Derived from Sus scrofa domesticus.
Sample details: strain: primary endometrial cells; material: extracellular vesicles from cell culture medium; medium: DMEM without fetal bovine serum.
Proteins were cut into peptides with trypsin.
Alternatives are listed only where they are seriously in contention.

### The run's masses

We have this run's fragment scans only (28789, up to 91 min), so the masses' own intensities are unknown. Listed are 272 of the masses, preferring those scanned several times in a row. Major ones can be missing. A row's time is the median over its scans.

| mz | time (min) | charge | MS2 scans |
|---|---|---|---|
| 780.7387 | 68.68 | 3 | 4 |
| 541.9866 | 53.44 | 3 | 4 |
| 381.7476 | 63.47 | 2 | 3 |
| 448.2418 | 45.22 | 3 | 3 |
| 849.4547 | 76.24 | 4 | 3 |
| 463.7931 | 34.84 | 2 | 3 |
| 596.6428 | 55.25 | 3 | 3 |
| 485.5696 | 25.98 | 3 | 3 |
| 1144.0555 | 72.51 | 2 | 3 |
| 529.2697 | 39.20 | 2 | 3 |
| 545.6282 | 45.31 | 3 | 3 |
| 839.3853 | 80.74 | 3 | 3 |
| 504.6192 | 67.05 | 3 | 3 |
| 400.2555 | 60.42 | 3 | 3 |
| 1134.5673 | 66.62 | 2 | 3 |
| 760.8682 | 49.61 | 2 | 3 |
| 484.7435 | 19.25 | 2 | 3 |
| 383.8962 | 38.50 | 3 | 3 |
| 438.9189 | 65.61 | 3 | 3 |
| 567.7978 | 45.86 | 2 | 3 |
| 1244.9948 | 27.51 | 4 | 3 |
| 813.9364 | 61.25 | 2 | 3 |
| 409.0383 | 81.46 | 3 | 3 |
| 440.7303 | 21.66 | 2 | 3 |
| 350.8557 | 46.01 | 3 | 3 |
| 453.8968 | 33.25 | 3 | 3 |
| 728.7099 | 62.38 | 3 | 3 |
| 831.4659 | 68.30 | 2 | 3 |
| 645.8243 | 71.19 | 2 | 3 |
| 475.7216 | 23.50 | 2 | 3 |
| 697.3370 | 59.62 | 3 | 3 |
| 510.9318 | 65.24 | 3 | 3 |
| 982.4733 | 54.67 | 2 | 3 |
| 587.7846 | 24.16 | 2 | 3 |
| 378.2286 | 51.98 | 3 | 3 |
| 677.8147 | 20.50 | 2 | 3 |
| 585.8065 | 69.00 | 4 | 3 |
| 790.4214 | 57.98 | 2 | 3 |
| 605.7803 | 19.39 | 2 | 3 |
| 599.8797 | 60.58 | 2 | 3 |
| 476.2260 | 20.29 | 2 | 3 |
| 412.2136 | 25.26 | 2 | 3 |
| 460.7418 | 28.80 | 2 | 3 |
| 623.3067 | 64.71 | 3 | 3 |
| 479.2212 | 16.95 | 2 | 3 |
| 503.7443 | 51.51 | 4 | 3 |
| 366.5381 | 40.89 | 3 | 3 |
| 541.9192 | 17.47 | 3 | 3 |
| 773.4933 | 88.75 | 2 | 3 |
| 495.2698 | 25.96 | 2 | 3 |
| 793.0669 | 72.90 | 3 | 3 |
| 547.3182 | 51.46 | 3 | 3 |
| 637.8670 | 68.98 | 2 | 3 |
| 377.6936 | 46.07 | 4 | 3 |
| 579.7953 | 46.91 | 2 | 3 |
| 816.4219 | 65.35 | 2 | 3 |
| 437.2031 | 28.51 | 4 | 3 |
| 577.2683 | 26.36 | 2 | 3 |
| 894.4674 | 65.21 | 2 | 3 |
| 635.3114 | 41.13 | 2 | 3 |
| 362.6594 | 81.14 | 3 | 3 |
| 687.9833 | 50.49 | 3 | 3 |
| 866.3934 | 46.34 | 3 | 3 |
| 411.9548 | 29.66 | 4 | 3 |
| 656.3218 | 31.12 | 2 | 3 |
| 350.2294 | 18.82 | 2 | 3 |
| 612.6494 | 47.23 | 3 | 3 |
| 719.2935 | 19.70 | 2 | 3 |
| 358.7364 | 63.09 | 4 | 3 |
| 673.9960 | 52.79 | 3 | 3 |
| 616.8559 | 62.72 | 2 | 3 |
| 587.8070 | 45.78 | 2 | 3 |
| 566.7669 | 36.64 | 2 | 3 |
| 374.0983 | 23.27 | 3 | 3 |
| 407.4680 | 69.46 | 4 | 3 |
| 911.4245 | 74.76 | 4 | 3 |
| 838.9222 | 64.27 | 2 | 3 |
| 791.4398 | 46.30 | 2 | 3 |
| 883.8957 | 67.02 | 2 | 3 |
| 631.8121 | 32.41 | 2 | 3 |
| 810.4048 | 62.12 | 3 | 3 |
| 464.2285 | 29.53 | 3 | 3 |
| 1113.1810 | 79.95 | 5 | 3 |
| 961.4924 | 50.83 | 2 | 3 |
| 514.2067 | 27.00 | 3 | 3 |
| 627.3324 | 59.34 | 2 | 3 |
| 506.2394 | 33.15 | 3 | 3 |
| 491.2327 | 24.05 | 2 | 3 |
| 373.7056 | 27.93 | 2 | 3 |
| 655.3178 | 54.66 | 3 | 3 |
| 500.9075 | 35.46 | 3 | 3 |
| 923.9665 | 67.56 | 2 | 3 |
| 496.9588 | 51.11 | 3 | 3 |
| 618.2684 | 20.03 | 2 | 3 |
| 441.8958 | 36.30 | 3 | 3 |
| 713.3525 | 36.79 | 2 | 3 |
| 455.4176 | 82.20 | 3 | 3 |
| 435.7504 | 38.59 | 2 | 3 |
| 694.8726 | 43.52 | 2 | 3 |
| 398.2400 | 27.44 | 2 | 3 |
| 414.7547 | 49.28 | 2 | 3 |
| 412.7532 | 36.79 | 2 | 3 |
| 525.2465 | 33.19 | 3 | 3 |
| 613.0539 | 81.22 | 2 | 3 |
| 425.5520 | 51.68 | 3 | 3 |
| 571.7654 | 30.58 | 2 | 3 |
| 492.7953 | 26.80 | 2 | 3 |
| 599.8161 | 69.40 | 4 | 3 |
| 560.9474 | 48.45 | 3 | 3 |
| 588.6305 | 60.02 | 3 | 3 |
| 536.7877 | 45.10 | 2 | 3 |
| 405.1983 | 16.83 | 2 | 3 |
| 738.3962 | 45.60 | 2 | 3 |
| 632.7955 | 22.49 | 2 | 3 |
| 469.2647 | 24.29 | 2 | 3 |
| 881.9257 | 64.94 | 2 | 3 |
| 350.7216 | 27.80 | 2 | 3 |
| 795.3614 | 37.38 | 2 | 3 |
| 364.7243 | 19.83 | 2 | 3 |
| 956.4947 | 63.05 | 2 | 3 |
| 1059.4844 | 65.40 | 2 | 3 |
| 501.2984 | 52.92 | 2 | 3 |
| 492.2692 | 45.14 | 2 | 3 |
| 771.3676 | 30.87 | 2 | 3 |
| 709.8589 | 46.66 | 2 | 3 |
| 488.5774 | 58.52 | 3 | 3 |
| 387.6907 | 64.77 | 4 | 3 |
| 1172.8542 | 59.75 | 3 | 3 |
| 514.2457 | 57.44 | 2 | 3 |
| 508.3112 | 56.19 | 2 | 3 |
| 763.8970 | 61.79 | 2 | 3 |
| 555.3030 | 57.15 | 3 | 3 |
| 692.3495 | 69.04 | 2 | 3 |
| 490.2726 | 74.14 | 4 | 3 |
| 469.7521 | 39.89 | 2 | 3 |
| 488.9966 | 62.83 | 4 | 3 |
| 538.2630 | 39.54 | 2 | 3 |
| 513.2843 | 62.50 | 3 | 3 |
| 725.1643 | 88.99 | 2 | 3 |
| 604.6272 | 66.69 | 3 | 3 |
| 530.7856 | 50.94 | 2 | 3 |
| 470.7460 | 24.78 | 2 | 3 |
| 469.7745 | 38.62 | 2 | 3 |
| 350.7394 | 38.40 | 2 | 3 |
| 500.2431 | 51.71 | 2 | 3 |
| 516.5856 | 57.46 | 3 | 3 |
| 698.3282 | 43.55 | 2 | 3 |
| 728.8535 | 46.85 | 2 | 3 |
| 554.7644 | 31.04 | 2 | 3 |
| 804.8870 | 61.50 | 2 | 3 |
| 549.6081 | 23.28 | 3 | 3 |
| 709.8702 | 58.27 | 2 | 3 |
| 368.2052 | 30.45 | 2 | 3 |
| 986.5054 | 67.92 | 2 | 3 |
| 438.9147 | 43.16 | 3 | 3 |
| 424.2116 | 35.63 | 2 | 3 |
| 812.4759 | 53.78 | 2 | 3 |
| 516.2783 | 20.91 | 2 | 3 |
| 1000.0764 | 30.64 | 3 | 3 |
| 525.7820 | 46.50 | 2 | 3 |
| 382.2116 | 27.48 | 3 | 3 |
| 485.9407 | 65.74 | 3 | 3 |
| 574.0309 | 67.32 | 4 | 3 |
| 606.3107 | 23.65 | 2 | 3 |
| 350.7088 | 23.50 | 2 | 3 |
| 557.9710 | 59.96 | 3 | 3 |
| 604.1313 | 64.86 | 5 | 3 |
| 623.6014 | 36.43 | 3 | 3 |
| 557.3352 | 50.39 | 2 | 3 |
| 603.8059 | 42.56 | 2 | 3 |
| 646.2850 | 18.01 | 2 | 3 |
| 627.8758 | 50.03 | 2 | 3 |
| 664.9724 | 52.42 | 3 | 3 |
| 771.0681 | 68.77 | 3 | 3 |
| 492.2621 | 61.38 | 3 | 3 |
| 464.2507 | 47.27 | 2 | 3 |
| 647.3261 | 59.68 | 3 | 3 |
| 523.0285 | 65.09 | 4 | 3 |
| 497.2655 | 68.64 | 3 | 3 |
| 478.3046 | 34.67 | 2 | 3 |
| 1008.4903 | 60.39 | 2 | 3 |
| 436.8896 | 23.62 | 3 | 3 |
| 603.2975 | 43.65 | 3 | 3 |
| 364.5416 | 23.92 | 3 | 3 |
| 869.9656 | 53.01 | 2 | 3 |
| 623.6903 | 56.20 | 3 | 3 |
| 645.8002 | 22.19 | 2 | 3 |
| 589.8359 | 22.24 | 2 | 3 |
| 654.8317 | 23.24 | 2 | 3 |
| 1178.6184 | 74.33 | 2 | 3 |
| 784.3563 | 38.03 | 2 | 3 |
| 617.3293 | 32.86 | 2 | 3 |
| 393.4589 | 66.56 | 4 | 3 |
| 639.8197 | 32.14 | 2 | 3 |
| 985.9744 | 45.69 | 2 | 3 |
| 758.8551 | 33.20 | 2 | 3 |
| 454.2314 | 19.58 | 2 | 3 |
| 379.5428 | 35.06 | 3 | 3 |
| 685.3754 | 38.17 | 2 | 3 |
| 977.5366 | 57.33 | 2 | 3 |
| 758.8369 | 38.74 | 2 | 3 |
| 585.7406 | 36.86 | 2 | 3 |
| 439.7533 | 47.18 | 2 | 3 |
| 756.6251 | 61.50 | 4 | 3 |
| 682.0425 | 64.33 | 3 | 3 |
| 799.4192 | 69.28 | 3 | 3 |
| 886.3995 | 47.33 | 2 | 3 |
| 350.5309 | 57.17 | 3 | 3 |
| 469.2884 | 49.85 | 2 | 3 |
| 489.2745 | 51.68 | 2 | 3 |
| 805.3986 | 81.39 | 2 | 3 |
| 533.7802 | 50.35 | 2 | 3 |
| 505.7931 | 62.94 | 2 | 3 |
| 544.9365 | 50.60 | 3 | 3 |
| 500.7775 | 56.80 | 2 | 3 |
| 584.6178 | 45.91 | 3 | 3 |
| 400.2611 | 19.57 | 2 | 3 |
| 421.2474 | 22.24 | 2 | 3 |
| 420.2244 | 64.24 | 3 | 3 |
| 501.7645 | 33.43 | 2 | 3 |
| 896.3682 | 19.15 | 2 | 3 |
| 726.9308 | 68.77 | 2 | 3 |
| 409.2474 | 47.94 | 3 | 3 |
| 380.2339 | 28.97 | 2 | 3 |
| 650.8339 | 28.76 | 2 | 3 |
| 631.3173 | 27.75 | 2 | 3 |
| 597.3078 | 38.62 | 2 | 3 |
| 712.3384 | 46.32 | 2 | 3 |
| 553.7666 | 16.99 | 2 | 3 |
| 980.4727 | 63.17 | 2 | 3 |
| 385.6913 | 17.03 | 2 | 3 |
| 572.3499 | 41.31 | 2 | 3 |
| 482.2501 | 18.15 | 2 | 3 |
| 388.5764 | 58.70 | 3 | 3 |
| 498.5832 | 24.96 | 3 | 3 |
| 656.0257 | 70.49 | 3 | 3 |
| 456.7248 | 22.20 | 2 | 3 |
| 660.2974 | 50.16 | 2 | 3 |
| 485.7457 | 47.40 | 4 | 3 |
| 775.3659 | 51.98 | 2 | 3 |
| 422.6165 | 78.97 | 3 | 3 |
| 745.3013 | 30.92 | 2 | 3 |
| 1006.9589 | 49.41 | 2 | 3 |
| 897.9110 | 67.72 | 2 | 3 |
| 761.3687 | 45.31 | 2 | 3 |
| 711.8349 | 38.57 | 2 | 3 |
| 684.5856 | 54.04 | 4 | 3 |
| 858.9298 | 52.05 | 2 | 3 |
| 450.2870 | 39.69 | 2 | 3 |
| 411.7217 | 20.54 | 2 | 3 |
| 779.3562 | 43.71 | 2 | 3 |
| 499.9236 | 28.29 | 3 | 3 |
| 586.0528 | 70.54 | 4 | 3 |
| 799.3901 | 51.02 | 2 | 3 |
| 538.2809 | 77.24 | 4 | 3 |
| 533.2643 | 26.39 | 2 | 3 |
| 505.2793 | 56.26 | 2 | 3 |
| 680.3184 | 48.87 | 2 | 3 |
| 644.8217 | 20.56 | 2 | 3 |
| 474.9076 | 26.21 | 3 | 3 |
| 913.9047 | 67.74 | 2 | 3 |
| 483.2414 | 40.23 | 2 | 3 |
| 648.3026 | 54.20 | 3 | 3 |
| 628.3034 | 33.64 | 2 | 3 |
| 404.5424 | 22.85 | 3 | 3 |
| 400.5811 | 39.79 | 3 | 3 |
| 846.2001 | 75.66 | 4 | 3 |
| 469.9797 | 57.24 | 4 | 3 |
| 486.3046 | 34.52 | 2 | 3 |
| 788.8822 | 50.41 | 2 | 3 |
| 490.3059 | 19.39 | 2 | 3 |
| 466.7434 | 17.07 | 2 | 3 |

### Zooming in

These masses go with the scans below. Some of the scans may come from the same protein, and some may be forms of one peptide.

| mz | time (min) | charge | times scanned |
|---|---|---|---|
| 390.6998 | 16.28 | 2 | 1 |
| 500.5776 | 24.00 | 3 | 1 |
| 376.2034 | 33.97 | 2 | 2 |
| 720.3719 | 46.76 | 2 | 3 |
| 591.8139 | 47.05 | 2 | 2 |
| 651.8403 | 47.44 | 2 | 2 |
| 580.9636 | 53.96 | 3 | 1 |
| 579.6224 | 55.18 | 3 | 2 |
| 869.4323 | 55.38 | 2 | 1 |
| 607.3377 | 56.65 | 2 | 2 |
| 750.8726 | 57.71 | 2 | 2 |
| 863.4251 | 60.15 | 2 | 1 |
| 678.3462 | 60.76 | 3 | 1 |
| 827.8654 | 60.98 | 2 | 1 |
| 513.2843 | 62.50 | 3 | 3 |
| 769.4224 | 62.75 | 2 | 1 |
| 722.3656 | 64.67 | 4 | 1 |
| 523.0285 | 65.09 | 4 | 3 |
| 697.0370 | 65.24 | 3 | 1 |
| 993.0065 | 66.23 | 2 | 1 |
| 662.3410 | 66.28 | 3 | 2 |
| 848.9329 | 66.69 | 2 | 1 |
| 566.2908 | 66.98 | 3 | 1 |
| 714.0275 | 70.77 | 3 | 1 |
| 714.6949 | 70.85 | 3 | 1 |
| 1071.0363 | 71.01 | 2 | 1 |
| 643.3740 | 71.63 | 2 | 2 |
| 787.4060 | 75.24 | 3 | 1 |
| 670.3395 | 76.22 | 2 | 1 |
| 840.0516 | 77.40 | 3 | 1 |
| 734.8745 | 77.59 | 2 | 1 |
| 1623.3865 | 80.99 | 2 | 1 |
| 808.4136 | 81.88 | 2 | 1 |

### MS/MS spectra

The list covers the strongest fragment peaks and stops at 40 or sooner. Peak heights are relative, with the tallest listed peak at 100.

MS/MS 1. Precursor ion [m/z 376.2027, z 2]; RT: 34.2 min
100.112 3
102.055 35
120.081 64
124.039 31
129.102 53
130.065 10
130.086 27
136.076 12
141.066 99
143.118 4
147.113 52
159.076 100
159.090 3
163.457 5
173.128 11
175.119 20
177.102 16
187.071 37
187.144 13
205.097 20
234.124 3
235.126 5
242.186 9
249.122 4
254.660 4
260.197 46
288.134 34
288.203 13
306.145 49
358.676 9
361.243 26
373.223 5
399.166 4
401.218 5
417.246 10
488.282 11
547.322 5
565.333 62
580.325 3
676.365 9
Top candidate: GEGFTLK
Certainty: 0.99
Close rivals: none
Peak labels: immonium E 102.055, immonium F 120.081, y1-H2O 129.102, y1-NH3 130.086, y1 147.113, a2 159.076, internal-GF-CO 177.102, b2 187.071, internal-GF 205.097, y2-H2O 242.186, internal-FT 249.122, y4^2+ 254.660, y2 260.197, internal-GFT-H2O 288.134, internal-GFT 306.145, y3 361.243, y5-H2O 547.322, y5 565.333, y6-H2O 676.365

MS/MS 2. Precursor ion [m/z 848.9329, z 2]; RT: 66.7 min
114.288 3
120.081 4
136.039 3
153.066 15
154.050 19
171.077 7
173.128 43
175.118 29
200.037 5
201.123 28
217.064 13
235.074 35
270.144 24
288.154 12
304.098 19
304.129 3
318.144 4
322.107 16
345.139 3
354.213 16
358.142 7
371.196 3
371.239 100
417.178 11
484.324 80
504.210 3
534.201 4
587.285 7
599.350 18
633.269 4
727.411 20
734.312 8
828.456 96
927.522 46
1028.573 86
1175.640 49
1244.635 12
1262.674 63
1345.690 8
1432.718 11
Top candidate: SLSM[Oxidation]SFTVTQDIPVR
Certainty: 0.99
Close rivals: none
Peak labels: immonium F 120.081, a2 173.128, y1 175.118, b2 201.123, internal-SM[Oxidation]-H2O 217.064, internal-SM[Oxidation] 235.074, b3-H2O 270.144, b3 288.154, internal-SM[Oxidation]S-H2O 304.098, internal-SM[Oxidation]S 322.107, internal-TQD 345.139, y3-NH3 354.213, y3 371.239, b4-H2O 417.178, y4 484.324, b5-H2O 504.210, y5 599.350, y6 727.411, y7 828.456, y8 927.522, y9 1028.573, y10 1175.640, y11 1262.674

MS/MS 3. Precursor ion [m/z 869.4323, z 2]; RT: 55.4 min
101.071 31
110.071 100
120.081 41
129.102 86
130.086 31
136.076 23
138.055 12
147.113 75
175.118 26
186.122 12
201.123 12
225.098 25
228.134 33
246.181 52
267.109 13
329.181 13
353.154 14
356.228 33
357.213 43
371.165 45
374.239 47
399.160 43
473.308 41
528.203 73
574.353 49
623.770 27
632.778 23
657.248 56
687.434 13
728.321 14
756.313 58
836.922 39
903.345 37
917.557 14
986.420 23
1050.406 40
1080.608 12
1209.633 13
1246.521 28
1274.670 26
Top candidate: SSSHEEVM[Oxidation]FLTVQVK as its M+1 isotope
Certainty: 0.99
Close rivals: none
Peak labels: immonium Q 101.071, immonium H 110.071, immonium F 120.081, y1-H2O 129.102, y1-NH3 130.086, y1 147.113, internal-TV 201.123, internal-SH 225.098, internal-VQ 228.134, y2 246.181, internal-HE 267.109, internal-TVQ 329.181, y3-H2O 356.228, y3-NH3 357.213, a4 371.165, y3 374.239, b4 399.160, y4 473.308, b5 528.203, y5 574.353, b11-H2O^2+ 623.770, b11^2+ 632.778, b6 657.248, y6 687.434, a7 728.321, b7 756.313, precursor-CH4SO^2+ 836.922, b8 903.345, b9-CH4SO 986.420, b9 1050.406, y9 1080.608, y10 1209.633, b11-H2O 1246.521

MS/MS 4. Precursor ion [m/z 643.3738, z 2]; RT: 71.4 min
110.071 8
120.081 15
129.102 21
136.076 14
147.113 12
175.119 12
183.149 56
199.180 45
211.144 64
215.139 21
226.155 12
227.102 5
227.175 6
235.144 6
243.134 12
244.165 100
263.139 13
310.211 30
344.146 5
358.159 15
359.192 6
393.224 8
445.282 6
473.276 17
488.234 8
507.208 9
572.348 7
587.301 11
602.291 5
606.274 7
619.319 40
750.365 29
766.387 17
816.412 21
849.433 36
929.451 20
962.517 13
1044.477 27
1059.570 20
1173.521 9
Top candidate: LIPLVYVEDPK
Certainty: 0.99
Close rivals: none
Peak labels: y1-H2O 129.102, immonium Y 136.076, y1 147.113, a2 199.180, y2-H2O 226.155, b2 227.175, y2 244.165, internal-PLV 310.211, internal-VED 344.146, y3 359.192, internal-PLVY 473.276, y4 488.234, internal-YVED 507.208, y5 587.301, y6 750.365, y7 849.433, y8 962.517, y9 1059.570
Probably mixed in: IEDYFPEFAR, charge 2, m/z 643.81; its peaks: y1 175.119, b2 243.134, b3 358.159, y3 393.224, y5 619.319, y6 766.387, y7 929.451, y8 1044.477, y9 1173.521

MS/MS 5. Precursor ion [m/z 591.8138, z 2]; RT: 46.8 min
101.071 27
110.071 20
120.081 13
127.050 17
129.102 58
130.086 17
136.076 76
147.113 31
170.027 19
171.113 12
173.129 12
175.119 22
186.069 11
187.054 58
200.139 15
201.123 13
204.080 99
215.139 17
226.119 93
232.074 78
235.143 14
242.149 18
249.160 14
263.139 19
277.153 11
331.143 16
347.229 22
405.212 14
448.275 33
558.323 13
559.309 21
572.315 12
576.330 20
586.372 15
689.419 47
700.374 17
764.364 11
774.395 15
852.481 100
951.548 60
Top candidate: GC[+71.0371]VYLQTSLK
Certainty: 0.90
Close rivals: none
Peak labels: immonium Q 101.071, y1-H2O 129.102, y1-NH3 130.086, immonium Y 136.076, y1 147.113, internal-SL-CO 173.129, internal-SL 201.123, a2 204.080, b2 232.074, internal-VY-CO 235.143, internal-LQ 242.149, internal-YL-CO 249.160, internal-VY 263.139, internal-YL 277.153, b3 331.143, y3 347.229, internal-YLQ 405.212, y4 448.275, y5-H2O 558.323, y5-NH3 559.309, y5 576.330, y6 689.419, y7 852.481, y8 951.548

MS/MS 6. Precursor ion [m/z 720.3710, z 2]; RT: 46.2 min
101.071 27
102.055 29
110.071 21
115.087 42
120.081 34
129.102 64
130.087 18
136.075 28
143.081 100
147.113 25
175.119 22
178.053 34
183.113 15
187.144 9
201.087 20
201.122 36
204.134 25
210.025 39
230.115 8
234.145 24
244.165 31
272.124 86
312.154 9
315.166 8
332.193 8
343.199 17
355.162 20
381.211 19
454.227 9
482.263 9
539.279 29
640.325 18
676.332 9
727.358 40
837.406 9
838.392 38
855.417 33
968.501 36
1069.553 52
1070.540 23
Top candidate: AAEVTIQSTGTFSK
Certainty: 0.99
Close rivals: none
Peak labels: immonium Q 101.071, immonium E 102.055, a2 115.087, immonium F 120.081, y1-H2O 129.102, y1-NH3 130.087, b2 143.081, y1 147.113, internal-VT-H2O 183.113, internal-AE 201.087, internal-VT 201.122, y2 234.145, b3 272.124, internal-TIQ 343.199, y3 381.211, b5-H2O 454.227, y4 482.263, y5 539.279, y6 640.325, y13-NH3^2+ 676.332, y7 727.358, y8-H2O 837.406, y8-NH3 838.392, y8 855.417, y9 968.501, y10 1069.553

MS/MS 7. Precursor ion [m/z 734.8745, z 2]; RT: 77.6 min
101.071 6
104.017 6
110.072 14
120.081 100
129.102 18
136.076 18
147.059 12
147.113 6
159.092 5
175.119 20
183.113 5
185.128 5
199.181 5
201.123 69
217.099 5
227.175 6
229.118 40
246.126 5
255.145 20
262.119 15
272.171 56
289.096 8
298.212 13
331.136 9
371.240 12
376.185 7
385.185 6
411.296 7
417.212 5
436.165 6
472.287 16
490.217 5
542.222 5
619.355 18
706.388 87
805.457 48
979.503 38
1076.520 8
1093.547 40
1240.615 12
Top candidate: DLFNC[+71.0371]VSFTVPR
Certainty: 0.90
Close rivals: none
Peak labels: immonium F 120.081, y1 175.119, a2 201.123, b2 229.118, y2-NH3 255.145, internal-FN 262.119, y2 272.171, internal-NC[+71.0371] 289.096, y3 371.240, b3 376.185, internal-FNC[+71.0371] 436.165, y4 472.287, y5 619.355, y6 706.388, y7 805.457, y8 979.503, y9-NH3 1076.520, y9 1093.547, y10 1240.615

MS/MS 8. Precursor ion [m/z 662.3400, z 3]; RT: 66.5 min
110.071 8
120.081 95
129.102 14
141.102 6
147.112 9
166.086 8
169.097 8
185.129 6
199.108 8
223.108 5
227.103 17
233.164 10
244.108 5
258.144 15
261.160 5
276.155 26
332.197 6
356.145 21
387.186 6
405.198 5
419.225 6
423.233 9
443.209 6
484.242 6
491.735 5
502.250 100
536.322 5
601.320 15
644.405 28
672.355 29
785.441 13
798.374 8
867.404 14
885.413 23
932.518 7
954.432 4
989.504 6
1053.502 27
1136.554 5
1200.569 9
Top candidate: VSVHLM[Oxidation]DSPAFLAVPEEK
Certainty: 0.99
Close rivals: none
Peak labels: immonium H 110.071, immonium F 120.081, y1-H2O 129.102, y1 147.112, b2-H2O 169.097, internal-LA 185.129, internal-PE-CO 199.108, internal-PE 227.103, internal-FL-CO 233.164, y2-H2O 258.144, internal-FL 261.160, y2 276.155, internal-AFL 332.197, internal-PEE 356.145, y3-H2O 387.186, y3 405.198, b4 423.233, b8^2+ 443.209, y4-H2O 484.242, b9^2+ 491.735, y4 502.250, b5 536.322, y5 601.320, y6 672.355, y7 785.441, b7 798.374, b8-H2O 867.404, b8 885.413, b10-CH4SO 989.504, b10 1053.502, b11 1200.569

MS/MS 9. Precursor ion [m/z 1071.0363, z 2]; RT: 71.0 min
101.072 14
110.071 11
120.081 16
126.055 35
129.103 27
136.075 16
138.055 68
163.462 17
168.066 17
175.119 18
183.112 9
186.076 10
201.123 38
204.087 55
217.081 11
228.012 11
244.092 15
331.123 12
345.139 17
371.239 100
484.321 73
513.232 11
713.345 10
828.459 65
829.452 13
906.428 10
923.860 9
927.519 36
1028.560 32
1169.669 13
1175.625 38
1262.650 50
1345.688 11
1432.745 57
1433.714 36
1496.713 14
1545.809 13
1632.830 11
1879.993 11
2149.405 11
Top candidate: VTDQSLSM[Oxidation]SFTVTQDIPVR as its M+1 isotope
Certainty: 0.99
Close rivals: none
Peak labels: immonium Q 101.072, immonium F 120.081, y1 175.119, b2-H2O 183.112, b2 201.123, internal-TD 217.081, internal-DQ 244.092, internal-DQS 331.123, internal-TDQ 345.139, y3 371.239, y4 484.321, b5-H2O 513.232, b7-H2O 713.345, y7 828.459, y8 927.519, y9 1028.560, y10 1175.625, y11 1262.650, y13 1496.713, y14-CH4SO 1545.809

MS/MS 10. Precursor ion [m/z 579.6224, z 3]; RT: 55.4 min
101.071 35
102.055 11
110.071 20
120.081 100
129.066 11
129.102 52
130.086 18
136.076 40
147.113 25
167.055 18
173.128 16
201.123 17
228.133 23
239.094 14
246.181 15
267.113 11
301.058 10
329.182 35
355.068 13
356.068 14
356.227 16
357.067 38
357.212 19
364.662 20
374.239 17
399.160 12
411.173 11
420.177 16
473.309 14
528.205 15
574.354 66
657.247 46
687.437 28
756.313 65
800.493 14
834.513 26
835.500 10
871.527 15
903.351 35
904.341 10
Top candidate: SSSHEEVM[Oxidation]FLTVQVK
Certainty: 0.99
Close rivals: none
Peak labels: immonium Q 101.071, immonium E 102.055, immonium H 110.071, immonium F 120.081, y1-H2O 129.102, y1-NH3 130.086, y1 147.113, internal-TV-CO 173.128, internal-TV 201.123, internal-VQ 228.133, y2 246.181, internal-TVQ 329.182, y3-H2O 356.227, y3-NH3 357.212, y3 374.239, b4 399.160, y4 473.309, b5 528.205, y5 574.354, b6 657.247, y6 687.437, b7 756.313, y7 834.513, b8 903.351

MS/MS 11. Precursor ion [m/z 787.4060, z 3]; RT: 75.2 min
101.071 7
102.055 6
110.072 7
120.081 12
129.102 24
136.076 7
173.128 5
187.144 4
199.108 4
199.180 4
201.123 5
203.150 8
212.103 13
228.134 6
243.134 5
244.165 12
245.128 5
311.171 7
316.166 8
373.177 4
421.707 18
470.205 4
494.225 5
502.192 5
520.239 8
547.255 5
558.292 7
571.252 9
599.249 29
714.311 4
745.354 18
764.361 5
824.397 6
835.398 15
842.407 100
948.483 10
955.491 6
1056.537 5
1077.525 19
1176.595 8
Top candidate: KEDFPFALEVQTLPPTC[+71.0371]EPK
Certainty: 0.90
Close rivals: none
Peak labels: immonium Q 101.071, immonium E 102.055, immonium F 120.081, y1-H2O 129.102, internal-PT 199.108, internal-VQ 228.134, internal-LE 243.134, y2 244.165, internal-FP 245.128, internal-PFA 316.166, y7^2+ 421.707, internal-PPTC[+71.0371] 470.205, internal-PTC[+71.0371]E 502.192, b4 520.239, y4 547.255, internal-PFALE 558.292, internal-PPTC[+71.0371]E 599.249, y6 745.354, b6 764.361, y7-H2O 824.397, b7 835.398, y7 842.407, b8 948.483, y8 955.491, y9 1056.537, b9 1077.525, b10 1176.595

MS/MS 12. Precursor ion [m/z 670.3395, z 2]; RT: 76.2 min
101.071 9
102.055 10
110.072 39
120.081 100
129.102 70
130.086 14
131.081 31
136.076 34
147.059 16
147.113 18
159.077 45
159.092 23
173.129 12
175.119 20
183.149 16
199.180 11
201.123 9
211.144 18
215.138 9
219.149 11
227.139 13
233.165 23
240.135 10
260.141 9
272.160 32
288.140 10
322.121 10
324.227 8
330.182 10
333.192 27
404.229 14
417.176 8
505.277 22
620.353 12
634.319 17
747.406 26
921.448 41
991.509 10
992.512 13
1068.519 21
Top candidate: SALFC[+71.0371]LETAWK
Certainty: 0.90
Close rivals: none
Peak labels: immonium E 102.055, immonium F 120.081, y1-H2O 129.102, y1-NH3 130.086, a2 131.081, y1 147.113, b2 159.077, immonium W 159.092, internal-C[+71.0371]L-CO 260.141, b3 272.160, internal-C[+71.0371]L 288.140, internal-FC[+71.0371] 322.121, y2 333.192, y3 404.229, internal-C[+71.0371]LE 417.176, y4 505.277, y5 634.319, y6 747.406, y7 921.448, y8 1068.519

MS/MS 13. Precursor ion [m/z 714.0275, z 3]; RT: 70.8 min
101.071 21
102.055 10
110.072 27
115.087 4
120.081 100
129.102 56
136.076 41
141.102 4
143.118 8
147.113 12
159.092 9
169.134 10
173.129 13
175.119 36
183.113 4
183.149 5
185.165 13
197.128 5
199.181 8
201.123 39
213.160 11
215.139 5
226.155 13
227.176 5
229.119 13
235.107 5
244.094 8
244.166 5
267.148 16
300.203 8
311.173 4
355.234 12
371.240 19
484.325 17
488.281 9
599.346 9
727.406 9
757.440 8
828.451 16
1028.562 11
Relative to scan 2, this peptide measures about 443.21 Da heavier. Recurring here: that scan's y1, y3, y4, y5, y6, y7 and y9.
Top candidate: VTDQSLSM[Oxidation]SFTVTQDIPVR
Certainty: 0.90
Close rivals: none
Peak labels: immonium Q 101.071, immonium F 120.081, internal-PV-CO 169.134, a2 173.129, y1 175.119, b2-H2O 183.113, internal-PV 197.128, b2 201.123, internal-DI 229.119, internal-SF 235.107, internal-DQ 244.094, y3 371.240, y4 484.325, y5 599.346, y6 727.406, y7 828.451, y9 1028.562

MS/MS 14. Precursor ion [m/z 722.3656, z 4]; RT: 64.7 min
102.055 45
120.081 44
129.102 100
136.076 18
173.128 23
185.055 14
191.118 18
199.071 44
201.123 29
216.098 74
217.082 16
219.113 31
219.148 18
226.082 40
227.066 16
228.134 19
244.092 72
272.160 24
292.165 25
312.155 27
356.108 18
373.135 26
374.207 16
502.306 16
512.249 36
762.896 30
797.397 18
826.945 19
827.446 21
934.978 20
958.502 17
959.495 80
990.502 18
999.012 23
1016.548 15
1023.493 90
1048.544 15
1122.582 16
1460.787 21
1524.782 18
Top candidate: NEESLAFVQTDKPIYKPEQTVM[Oxidation]FR
Certainty: 0.90
Close rivals: none
Peak labels: immonium E 102.055, immonium F 120.081, immonium Y 136.076, internal-SL-CO 173.128, internal-AF-CO 191.118, internal-ES-H2O 199.071, internal-SL 201.123, a2 216.098, internal-ES 217.082, internal-AF 219.113, b2-H2O 226.082, b2-NH3 227.066, internal-VQ 228.134, b2 244.092, internal-SLA 272.160, internal-YK 292.165, b3-NH3 356.108, b3 373.135, internal-PIY 374.207, internal-KPIY 502.306, y8^2+ 512.249, y12^2+ 762.896, y6 797.397, y13^2+ 826.945, y13^2+ 13C 827.446, y15^2+ 934.978, y8-CH4SO 959.495, y16-NH3^2+ 990.502, y16^2+ 999.012, y17-CH4SO^2+ 1016.548, y8 1023.493, y17^2+ 1048.544, y12-CH4SO 1460.787, y12 1524.782

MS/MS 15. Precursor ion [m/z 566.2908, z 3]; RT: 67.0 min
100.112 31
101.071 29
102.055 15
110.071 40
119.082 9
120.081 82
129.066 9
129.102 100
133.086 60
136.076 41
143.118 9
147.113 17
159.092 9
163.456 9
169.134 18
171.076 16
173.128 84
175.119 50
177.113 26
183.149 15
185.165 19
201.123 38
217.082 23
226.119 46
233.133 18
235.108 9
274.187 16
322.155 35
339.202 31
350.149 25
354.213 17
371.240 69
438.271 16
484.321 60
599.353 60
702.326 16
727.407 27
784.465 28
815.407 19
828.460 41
Same neutral mass as scan 2, in a different charge state and at about the same time. The peaks in common include scan 2's b2, y1, y3, y4, y5, y6 and y7.
Top candidate: SLSM[Oxidation]SFTVTQDIPVR
Certainty: 0.99
Close rivals: none
Peak labels: immonium Q 101.071, immonium F 120.081, a2 173.128, y1 175.119, b2 201.123, internal-SF 235.108, y2 274.187, y3-NH3 354.213, y3 371.240, y4 484.321, y5 599.353, y6 727.407, y7 828.460

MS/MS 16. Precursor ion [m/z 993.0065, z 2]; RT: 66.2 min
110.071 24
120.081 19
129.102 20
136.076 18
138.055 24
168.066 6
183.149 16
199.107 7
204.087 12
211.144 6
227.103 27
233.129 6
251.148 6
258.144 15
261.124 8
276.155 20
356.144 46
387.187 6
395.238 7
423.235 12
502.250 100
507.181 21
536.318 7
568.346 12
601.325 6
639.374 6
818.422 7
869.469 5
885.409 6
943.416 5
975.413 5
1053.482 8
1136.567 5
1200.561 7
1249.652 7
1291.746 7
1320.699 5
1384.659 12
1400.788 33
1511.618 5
The same neutral mass as scan 8, at another charge and at about the same time. Shared peaks include that scan's b4, b5, b8, b11, y2, y4 and y5.
Top candidate: VSVHLM[Oxidation]DSPAFLAVPEEK
Certainty: 0.90
Close rivals: none
Peak labels: immonium H 110.071, immonium F 120.081, y1-H2O 129.102, y2-H2O 258.144, y2 276.155, internal-PEE 356.144, y3-H2O 387.187, a4 395.238, b4 423.235, y4 502.250, b5 536.318, y5 601.325, b8 885.409, b11-CH4SO 1136.567, b11 1200.561, b12-CH4SO 1249.652, b13-CH4SO 1320.699

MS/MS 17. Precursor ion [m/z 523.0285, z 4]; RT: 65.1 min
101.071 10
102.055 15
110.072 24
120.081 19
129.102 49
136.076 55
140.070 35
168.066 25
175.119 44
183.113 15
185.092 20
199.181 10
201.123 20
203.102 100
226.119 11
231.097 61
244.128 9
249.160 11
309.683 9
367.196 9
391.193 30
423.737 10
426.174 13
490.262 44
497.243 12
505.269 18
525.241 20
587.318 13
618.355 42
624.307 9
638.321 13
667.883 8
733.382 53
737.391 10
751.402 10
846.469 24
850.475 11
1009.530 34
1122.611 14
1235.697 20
Top candidate: TEVSSNHVLIYLDKVTDR
Certainty: 0.99
Close rivals: none
Peak labels: immonium E 102.055, immonium H 110.072, immonium Y 136.076, y1 175.119, internal-VT-H2O 183.113, internal-VT 201.123, a2 203.102, b2 231.097, internal-DK 244.128, y5^2+ 309.683, y6^2+ 367.196, y3 391.193, y7^2+ 423.737, internal-SSNH 426.174, y4 490.262, y8^2+ 505.269, y15^3+ 587.318, y5 618.355, y11^2+ 667.883, y6 733.382, y7 846.469, y8 1009.530, y9 1122.611, y10 1235.697

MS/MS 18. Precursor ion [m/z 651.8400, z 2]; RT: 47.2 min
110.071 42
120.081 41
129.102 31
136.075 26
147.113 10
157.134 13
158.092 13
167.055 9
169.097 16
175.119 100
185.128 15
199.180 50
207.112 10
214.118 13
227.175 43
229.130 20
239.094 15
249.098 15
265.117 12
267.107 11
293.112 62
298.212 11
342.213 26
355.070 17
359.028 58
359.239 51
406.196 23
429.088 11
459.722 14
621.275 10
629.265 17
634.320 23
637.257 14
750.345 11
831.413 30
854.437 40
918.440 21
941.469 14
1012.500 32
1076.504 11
Top candidate: LLASPALAEM[Oxidation]DR
Certainty: 0.99
Close rivals: none
Peak labels: y1-NH3 158.092, y1 175.119, a2 199.180, b2 227.175, b3 298.212, y8^2+ 459.722, y5 637.257, y6 750.345, y8-CH4SO 854.437, y8 918.440, y9-CH4SO 941.469, y10-CH4SO 1012.500, y10 1076.504

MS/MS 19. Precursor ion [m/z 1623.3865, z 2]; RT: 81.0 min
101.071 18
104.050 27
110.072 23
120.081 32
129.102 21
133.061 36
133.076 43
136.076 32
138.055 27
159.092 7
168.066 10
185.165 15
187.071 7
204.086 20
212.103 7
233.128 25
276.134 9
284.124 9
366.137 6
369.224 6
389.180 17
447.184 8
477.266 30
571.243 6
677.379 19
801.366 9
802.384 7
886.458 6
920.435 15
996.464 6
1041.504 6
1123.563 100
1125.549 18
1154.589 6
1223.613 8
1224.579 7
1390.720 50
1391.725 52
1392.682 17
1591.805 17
Top candidate: FQVNNDNLLLLQQISLPAVPGEYSITATGK as its M+2 isotope
Certainty: 0.40
Close rivals: FQVNNDN[Deamidated]LLLLQQISLPAVPGEYSITATGK as its M+1 isotope, 0.05; FQVNN[Deamidated]DNLLLLQQISLPAVPGEYSITATGK as its M+1 isotope, 0.05; something unlisted, 0.50
Deamidation and a 13C precursor both add about 1 Da.
Peak labels for the leading candidate: immonium Q 101.071, immonium F 120.081, y1-H2O 129.102, immonium Y 136.076, b2 276.134, internal-PGE 284.124, internal-PGEY 447.184, y5 477.266, y7 677.379, b9-NH3 1041.504, y11 1123.563, b10-NH3 1154.589, y14 1390.720, y14 13C 1391.725

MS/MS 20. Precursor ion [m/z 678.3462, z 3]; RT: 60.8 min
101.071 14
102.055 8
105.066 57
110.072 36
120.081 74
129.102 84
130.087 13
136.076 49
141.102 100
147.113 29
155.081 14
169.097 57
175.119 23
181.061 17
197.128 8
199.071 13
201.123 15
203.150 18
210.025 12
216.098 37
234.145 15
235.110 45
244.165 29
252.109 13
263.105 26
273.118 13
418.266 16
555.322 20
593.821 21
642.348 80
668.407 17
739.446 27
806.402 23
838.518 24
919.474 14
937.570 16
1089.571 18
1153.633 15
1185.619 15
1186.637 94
Top candidate: SQGGFSSTQDTVVALHALSK
Certainty: 0.99
Close rivals: none
Peak labels: immonium Q 101.071, immonium H 110.072, immonium F 120.081, y1-H2O 129.102, y1-NH3 130.087, y1 147.113, b2-NH3 199.071, y4-NH3^2+ 201.123, b2 216.098, y2 234.145, b3 273.118, y4 418.266, y5 555.322, y6 668.407, y7 739.446, y8 838.518

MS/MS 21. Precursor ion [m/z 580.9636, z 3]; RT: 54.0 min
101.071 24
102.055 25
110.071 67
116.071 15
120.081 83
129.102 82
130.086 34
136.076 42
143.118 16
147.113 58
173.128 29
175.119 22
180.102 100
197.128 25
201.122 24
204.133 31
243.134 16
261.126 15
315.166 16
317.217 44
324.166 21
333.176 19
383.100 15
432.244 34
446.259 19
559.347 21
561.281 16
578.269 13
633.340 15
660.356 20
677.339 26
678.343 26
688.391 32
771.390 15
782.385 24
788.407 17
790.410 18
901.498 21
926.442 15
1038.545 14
Top candidate: IM[Oxidation]QWQHLQVEN[Deamidated]GLK
Certainty: 0.98
Close rivals: none
Peak labels: immonium Q 101.071, immonium E 102.055, immonium H 110.071, y1-H2O 129.102, y1-NH3 130.086, y1 147.113, b2-CH4SO 197.128, b2 261.126, y3 317.217, y4 432.244, y5 561.281, y6 660.356, y7-NH3 771.390, y7 788.407, y8 901.498, y9 1038.545

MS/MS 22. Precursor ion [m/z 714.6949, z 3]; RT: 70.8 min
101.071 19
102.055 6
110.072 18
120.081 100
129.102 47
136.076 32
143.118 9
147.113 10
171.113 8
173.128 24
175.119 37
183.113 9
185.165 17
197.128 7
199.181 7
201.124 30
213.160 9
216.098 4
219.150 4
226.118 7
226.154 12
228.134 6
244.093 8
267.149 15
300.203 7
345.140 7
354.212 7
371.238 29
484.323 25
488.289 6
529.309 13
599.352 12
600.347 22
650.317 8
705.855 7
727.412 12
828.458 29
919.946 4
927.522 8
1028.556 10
Top candidate: VTDQSLSM[Oxidation]SFTVTQDIPVR as its M+2 isotope
Certainty: 0.98
Close rivals: none
Peak labels: immonium Q 101.071, immonium F 120.081, a2 173.128, y1 175.119, b2-H2O 183.113, internal-PV 197.128, b2 201.124, internal-QS 216.098, internal-DQ 244.093, internal-TDQ 345.140, y3-NH3 354.212, y3 371.238, y4 484.323, y5 599.352, y6 727.412, y7 828.458, y8 927.522, y9 1028.556

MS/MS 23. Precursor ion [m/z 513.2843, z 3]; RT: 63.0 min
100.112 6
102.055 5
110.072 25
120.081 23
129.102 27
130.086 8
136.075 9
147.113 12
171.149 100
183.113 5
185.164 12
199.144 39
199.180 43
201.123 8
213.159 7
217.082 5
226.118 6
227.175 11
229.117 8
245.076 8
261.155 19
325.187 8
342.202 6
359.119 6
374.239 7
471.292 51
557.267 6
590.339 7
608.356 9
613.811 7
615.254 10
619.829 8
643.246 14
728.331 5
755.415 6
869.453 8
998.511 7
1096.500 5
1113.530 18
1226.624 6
Top candidate: VVLLDENFHPLNK
Certainty: 0.99
Close rivals: none
Peak labels: immonium E 102.055, immonium H 110.072, immonium F 120.081, y1-H2O 129.102, y1-NH3 130.086, y1 147.113, a2 171.149, internal-VL-CO 185.164, b2 199.144, internal-LL-CO 199.180, internal-LD-CO 201.123, internal-VL 213.159, internal-DE-CO 217.082, internal-LL 227.175, internal-LD 229.117, internal-DE 245.076, y2 261.155, internal-PLN 325.187, internal-LLD 342.202, internal-DEN 359.119, y3 374.239, y4 471.292, y9^2+ 557.267, y5 608.356, y10^2+ 613.811, y6 755.415, y7 869.453, y8 998.511, y9-NH3 1096.500, y9 1113.530, y10 1226.624

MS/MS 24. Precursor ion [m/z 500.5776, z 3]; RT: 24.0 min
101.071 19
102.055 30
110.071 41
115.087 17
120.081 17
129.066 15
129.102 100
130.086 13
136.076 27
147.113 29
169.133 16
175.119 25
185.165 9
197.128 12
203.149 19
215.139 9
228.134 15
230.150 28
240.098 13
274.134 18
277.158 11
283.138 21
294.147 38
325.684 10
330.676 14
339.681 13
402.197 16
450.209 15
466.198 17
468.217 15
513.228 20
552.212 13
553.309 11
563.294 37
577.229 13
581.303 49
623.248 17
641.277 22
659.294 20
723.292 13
Top candidate: AGTHTLPVEQGDM[Oxidation]K
Certainty: 0.99
Close rivals: none
Peak labels: a2 101.071, immonium E 102.055, immonium H 110.071, b2 129.066, y1-H2O 129.102, y1-NH3 130.086, y1 147.113, y2-CH4SO 230.150, y2 294.147, b7-H2O^2+ 330.676, b7^2+ 339.681, y4-CH4SO 402.197, b5-H2O 450.209, y4 466.198, b5 468.217, a6 553.309, b6-H2O 563.294, y5-NH3 577.229, b6 581.303, y6-CH4SO 659.294, y6 723.292

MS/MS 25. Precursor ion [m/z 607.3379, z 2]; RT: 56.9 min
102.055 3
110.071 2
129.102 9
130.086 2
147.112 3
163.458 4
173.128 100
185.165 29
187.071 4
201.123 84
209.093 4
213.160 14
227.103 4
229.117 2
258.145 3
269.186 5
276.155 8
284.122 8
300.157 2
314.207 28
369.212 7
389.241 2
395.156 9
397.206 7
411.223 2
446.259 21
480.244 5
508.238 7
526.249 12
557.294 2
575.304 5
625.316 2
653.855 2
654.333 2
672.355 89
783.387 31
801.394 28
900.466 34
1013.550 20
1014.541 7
Top candidate: SLLVEPEGLEK
Certainty: 0.99
Close rivals: none
Peak labels: immonium E 102.055, y1-H2O 129.102, y1-NH3 130.086, y1 147.112, a2 173.128, internal-LV-CO 185.165, internal-EG 187.071, b2 201.123, internal-EP-H2O 209.093, internal-LV 213.160, internal-EP 227.103, internal-VE 229.117, y2-H2O 258.145, y2 276.155, internal-PEG 284.122, internal-EGL 300.157, b3 314.207, y3 389.241, internal-PEGL 397.206, y4 446.259, internal-PEGLE 526.249, y5-H2O 557.294, y5 575.304, y6 672.355, y7-H2O 783.387, y7 801.394, y8 900.466, y9 1013.550

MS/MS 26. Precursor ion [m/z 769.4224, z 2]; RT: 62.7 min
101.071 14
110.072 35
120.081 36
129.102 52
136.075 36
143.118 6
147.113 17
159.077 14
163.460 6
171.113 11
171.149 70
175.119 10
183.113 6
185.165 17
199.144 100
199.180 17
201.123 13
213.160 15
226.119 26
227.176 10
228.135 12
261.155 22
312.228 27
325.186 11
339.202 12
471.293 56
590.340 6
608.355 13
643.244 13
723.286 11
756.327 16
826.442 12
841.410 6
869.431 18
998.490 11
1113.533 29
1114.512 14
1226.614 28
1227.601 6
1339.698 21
The same neutral mass as scan 23, at another charge and at about the same time. The peaks in common include scan 23's b2, y1, y2, y4, y5, y9 and y10.
Top candidate: VVLLDENFHPLNK
Certainty: 0.99
Close rivals: none
Peak labels: immonium H 110.072, immonium F 120.081, y1-H2O 129.102, y1 147.113, a2 171.149, internal-VL-CO 185.165, b2 199.144, internal-LL-CO 199.180, internal-VL 213.160, internal-LL 227.176, internal-LN 228.135, y2 261.155, b3 312.228, internal-PLN 325.186, y4 471.293, y5 608.355, y9 1113.533, y10 1226.614, y11 1339.698

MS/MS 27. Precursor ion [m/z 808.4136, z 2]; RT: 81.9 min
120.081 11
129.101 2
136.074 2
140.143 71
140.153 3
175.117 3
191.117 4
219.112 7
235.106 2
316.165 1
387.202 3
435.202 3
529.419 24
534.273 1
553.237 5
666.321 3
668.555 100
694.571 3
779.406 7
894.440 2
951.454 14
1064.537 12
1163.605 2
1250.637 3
Top candidate: AFFSVLGDLLGSAM[Dioxidation]R
Certainty: 0.85
Close rivals: something unlisted, 0.15
Peak labels: immonium F 120.081, y1 175.117, a2 191.117, b2 219.112, b4-H2O 435.202, b5-H2O 534.273, y5 553.237, y6 666.321, y7 779.406, y8 894.440, y9 951.454, y10 1064.537, y11 1163.605, y12 1250.637

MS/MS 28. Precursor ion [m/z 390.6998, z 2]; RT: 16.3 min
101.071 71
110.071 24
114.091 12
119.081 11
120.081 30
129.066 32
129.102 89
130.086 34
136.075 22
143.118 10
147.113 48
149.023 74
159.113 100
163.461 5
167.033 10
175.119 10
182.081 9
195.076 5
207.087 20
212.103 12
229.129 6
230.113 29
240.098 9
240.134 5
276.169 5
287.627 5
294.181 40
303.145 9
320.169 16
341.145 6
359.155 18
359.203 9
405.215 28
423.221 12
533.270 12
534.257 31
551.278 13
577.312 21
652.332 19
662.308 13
Top candidate: GATQEFK
Certainty: 0.99
Close rivals: none
Peak labels: a2 101.071, immonium F 120.081, b2 129.066, y1-H2O 129.102, y1-NH3 130.086, y1 147.113, b3-H2O 212.103, b3 230.113, y2-H2O 276.169, y2 294.181, b4-NH3 341.145, internal-TQE 359.155, y3-H2O 405.215, y3 423.221, y4-H2O 533.270, y4-NH3 534.257, y4 551.278, y5 652.332

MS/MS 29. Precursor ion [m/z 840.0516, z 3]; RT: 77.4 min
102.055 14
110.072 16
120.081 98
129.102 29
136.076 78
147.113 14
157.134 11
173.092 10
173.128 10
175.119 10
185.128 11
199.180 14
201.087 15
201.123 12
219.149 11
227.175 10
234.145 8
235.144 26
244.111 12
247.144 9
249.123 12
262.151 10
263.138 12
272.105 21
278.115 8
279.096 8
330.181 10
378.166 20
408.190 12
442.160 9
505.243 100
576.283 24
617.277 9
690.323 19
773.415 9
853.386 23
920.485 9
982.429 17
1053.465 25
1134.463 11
Top candidate: VYDYYETAEFAIAEYNAPC[+71.0371]SK
Certainty: 0.90
Close rivals: none
Peak labels: immonium E 102.055, immonium F 120.081, y1-H2O 129.102, immonium Y 136.076, y1 147.113, internal-AI-CO 157.134, internal-TA 173.092, internal-AI 185.128, internal-AE 201.087, y2 234.145, a2 235.144, internal-PC[+71.0371]-CO 244.111, b2 263.138, internal-PC[+71.0371] 272.105, internal-YN 278.115, internal-YD 279.096, b3 378.166, y3 408.190, internal-YDY 442.160, y4 505.243, y5 576.283, y6 690.323, y7 853.386, y8 982.429, y9 1053.465, b9 1134.463

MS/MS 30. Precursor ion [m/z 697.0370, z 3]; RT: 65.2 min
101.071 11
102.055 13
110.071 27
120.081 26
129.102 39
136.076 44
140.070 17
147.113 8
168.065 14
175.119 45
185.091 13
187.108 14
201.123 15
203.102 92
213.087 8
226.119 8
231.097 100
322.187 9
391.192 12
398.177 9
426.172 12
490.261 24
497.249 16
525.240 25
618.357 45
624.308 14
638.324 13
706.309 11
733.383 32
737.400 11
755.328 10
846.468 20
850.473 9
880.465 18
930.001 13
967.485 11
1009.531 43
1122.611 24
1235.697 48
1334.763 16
Same neutral mass as scan 17, in a different charge state and at about the same time. Recurring here: scan 17's y3, y4, y5, y6, y7, y8, y9 and y10.
Top candidate: TEVSSNHVLIYLDKVTDR
Certainty: 0.99
Close rivals: none
Peak labels: immonium E 102.055, immonium H 110.071, immonium Y 136.076, y1 175.119, internal-VS 187.108, internal-VT 201.123, a2 203.102, b2-H2O 213.087, b2 231.097, y3 391.192, internal-SSNH 426.172, y4 490.261, y5 618.357, y6 733.383, b7 755.328, y7 846.468, y15^2+ 880.465, y16^2+ 930.001, b9 967.485, y8 1009.531, y9 1122.611, y10 1235.697, y11 1334.763

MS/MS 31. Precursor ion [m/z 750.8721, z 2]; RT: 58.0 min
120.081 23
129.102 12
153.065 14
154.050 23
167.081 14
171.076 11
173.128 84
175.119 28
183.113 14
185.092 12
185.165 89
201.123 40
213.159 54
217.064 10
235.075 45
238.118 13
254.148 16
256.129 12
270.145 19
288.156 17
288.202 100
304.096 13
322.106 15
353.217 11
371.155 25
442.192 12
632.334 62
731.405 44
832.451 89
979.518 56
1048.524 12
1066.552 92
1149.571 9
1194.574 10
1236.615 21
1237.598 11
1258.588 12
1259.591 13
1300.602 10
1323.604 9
Top candidate: SLSM[Oxidation]SFTVTQDIR
Certainty: 0.99
Close rivals: none
Peak labels: immonium F 120.081, a2 173.128, y1 175.119, b2-H2O 183.113, b2 201.123, internal-SM[Oxidation]-H2O 217.064, internal-SM[Oxidation] 235.075, b3-H2O 270.145, b3 288.156, y2 288.202, internal-SM[Oxidation]S-H2O 304.096, internal-SM[Oxidation]S 322.106, y5 632.334, y6 731.405, y7 832.451, y8 979.518, y9 1066.552, y11-CH4SO 1236.615

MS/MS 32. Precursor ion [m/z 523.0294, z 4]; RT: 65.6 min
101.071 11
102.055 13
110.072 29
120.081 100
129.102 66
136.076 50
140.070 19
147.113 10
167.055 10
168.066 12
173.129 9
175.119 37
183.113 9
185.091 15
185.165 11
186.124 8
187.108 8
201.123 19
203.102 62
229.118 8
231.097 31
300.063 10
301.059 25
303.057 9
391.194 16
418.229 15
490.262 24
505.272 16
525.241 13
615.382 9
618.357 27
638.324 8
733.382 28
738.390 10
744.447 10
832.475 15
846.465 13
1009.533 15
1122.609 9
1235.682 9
The same neutral mass as scan 30, at another charge and at about the same time. Shared peaks include that scan's y1, y3, y4, y5, y6, y7, y8 and y9.
Top candidate: TEVSSNHVLIYLDKVTDR
Certainty: 0.99
Close rivals: none
Peak labels: immonium E 102.055, immonium H 110.072, immonium Y 136.076, internal-VT-CO 173.129, y1 175.119, internal-VT-H2O 183.113, internal-VS 187.108, internal-VT 201.123, a2 203.102, internal-EV 229.118, b2 231.097, y3 391.194, y4 490.262, y8^2+ 505.272, y5 618.357, y6 733.382, y7 846.465, y8 1009.533, y9 1122.609

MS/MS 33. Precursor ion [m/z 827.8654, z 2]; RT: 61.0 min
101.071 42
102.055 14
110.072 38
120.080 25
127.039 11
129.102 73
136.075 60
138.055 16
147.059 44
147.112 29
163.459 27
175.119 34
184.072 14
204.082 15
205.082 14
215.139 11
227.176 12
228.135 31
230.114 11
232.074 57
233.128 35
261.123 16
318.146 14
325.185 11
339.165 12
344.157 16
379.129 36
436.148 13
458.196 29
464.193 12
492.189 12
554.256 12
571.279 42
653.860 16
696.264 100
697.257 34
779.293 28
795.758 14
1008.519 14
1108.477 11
Top candidate: NTQNLLQM[+15.9949]PYGC[+71.0371]GE
Certainty: 0.90
Close rivals: none
Peak labels: immonium Q 101.071, immonium E 102.055, immonium Y 136.075, y2 205.082, internal-PYG 318.146, b3 344.157, y3 379.129, y4 436.148, b4 458.196, internal-PYGC[+71.0371] 492.189, b5-NH3 554.256, b5 571.279, y6 696.264

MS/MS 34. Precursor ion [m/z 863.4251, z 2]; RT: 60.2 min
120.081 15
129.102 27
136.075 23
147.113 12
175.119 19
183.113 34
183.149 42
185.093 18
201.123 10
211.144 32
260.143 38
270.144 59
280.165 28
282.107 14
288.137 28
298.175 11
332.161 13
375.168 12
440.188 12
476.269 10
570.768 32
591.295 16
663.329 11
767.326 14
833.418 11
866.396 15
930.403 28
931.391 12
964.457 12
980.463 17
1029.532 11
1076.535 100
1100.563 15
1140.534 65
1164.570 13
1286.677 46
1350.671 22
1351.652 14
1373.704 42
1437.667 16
Top candidate: IC[+71.0371]SPLPLYEM[+15.9949]QTSR as its M+1 isotope
Certainty: 0.80
Close rivals: something unlisted, 0.20
Peak labels: immonium Y 136.075, y1 175.119, a2 260.143, internal-SPL-H2O 280.165, b2 288.137, internal-SPL 298.175, b3 375.168, y9^2+ 570.768, y6 767.326, y7-CH4SO 866.396, y7 930.403, y9-CH4SO 1076.535, y9 1140.534, y11-CH4SO 1286.677, y11 1350.671, y12-CH4SO 1373.704

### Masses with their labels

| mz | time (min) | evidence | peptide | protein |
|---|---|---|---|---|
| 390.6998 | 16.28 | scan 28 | GATQEFK | Alpha-2-macroglobulin (A0A480SMD8) |
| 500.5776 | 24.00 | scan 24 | AGTHTLPVEQGDM[Oxidation]K | Alpha-2-macroglobulin (A0A480SMD8) |
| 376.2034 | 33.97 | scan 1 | GEGFTLK | Alpha-2-macroglobulin (A0A480SMD8) |
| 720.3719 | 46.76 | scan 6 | AAEVTIQSTGTFSK | Alpha-2-macroglobulin (A0A480SMD8) |
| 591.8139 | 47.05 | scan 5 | GC[+71.0371]VYLQTSLK | Alpha-2-macroglobulin (A0A480SMD8) |
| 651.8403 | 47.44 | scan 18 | LLASPALAEM[Oxidation]DR | Alpha-2-macroglobulin (A0A480SMD8) |
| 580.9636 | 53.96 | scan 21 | IM[Oxidation]QWQHLQVEN[Deamidated]GLK | Alpha-2-macroglobulin (A0A480SMD8) |
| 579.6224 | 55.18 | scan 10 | SSSHEEVM[Oxidation]FLTVQVK | Alpha-2-macroglobulin (A0A480SMD8) |
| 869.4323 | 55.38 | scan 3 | SSSHEEVM[Oxidation]FLTVQVK as its M+1 isotope | Alpha-2-macroglobulin (A0A480SMD8) |
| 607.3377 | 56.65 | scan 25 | SLLVEPEGLEK | Alpha-2-macroglobulin (A0A480SMD8) |
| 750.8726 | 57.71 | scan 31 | SLSM[Oxidation]SFTVTQDIR | a variant or close relative of Alpha-2-macroglobulin (A0A480SMD8) |
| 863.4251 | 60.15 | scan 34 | IC[+71.0371]SPLPLYEM[+15.9949]QTSR as its M+1 isotope (uncertain) | Alpha-2-macroglobulin (A0A480SMD8), if the peptide is right |
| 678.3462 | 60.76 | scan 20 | SQGGFSSTQDTVVALHALSK | Alpha-2-macroglobulin (A0A480SMD8) |
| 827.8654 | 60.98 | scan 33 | NTQNLLQM[+15.9949]PYGC[+71.0371]GE | Alpha-2-macroglobulin (A0A480SMD8) |
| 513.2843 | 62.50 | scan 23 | VVLLDENFHPLNK | Alpha-2-macroglobulin (A0A480SMD8) |
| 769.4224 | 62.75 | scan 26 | VVLLDENFHPLNK | Alpha-2-macroglobulin (A0A480SMD8) |
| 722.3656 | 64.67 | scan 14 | NEESLAFVQTDKPIYKPEQTVM[Oxidation]FR | Alpha-2-macroglobulin (A0A480SMD8) |
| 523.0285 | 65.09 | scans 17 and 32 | TEVSSNHVLIYLDKVTDR | a variant or close relative of Alpha-2-macroglobulin (A0A480SMD8) |
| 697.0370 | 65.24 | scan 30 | TEVSSNHVLIYLDKVTDR | a variant or close relative of Alpha-2-macroglobulin (A0A480SMD8) |
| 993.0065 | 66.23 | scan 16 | VSVHLM[Oxidation]DSPAFLAVPEEK | Alpha-2-macroglobulin (A0A480SMD8) |
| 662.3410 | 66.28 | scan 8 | VSVHLM[Oxidation]DSPAFLAVPEEK | Alpha-2-macroglobulin (A0A480SMD8) |
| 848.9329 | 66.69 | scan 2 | SLSM[Oxidation]SFTVTQDIPVR | Alpha-2-macroglobulin (A0A480SMD8) |
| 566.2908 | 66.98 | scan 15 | SLSM[Oxidation]SFTVTQDIPVR | Alpha-2-macroglobulin (A0A480SMD8) |
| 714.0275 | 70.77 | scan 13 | VTDQSLSM[Oxidation]SFTVTQDIPVR | Alpha-2-macroglobulin (A0A480SMD8) |
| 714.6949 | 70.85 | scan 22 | VTDQSLSM[Oxidation]SFTVTQDIPVR as its M+2 isotope | Alpha-2-macroglobulin (A0A480SMD8) |
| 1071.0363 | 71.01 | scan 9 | VTDQSLSM[Oxidation]SFTVTQDIPVR as its M+1 isotope | Alpha-2-macroglobulin (A0A480SMD8) |
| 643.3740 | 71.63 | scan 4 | LIPLVYVEDPK | Alpha-2-macroglobulin (A0A480SMD8) |
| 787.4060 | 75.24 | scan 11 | KEDFPFALEVQTLPPTC[+71.0371]EPK | Alpha-2-macroglobulin (A0A480SMD8) |
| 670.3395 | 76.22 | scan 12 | SALFC[+71.0371]LETAWK | Alpha-2-macroglobulin (A0A480SMD8) |
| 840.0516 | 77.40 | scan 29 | VYDYYETAEFAIAEYNAPC[+71.0371]SK | Alpha-2-macroglobulin (A0A480SMD8) |
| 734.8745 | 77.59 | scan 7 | DLFNC[+71.0371]VSFTVPR | Alpha-2-macroglobulin (A0A480SMD8) |
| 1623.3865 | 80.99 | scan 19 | FQVNNDNLLLLQQISLPAVPGEYSITATGK as its M+2 isotope (only a guess) | Alpha-2-macroglobulin (A0A480SMD8), if the peptide is right |
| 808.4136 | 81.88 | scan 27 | AFFSVLGDLLGSAM[Dioxidation]R | Alpha-2-macroglobulin (A0A480SMD8) |

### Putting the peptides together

- Scans 1, 2, 3, 4, 5, 6, 7, 8, 9, 10, 11, 12, 13, 14, 15, 16, 17, 18, 20, 21, 22, 23, 24, 25, 26, 27, 28, 29, 30, 31, 32 and 33: 24 peptides of Alpha-2-macroglobulin (A0A480SMD8) or of its close relatives. Scans 19 and 34 may belong here too.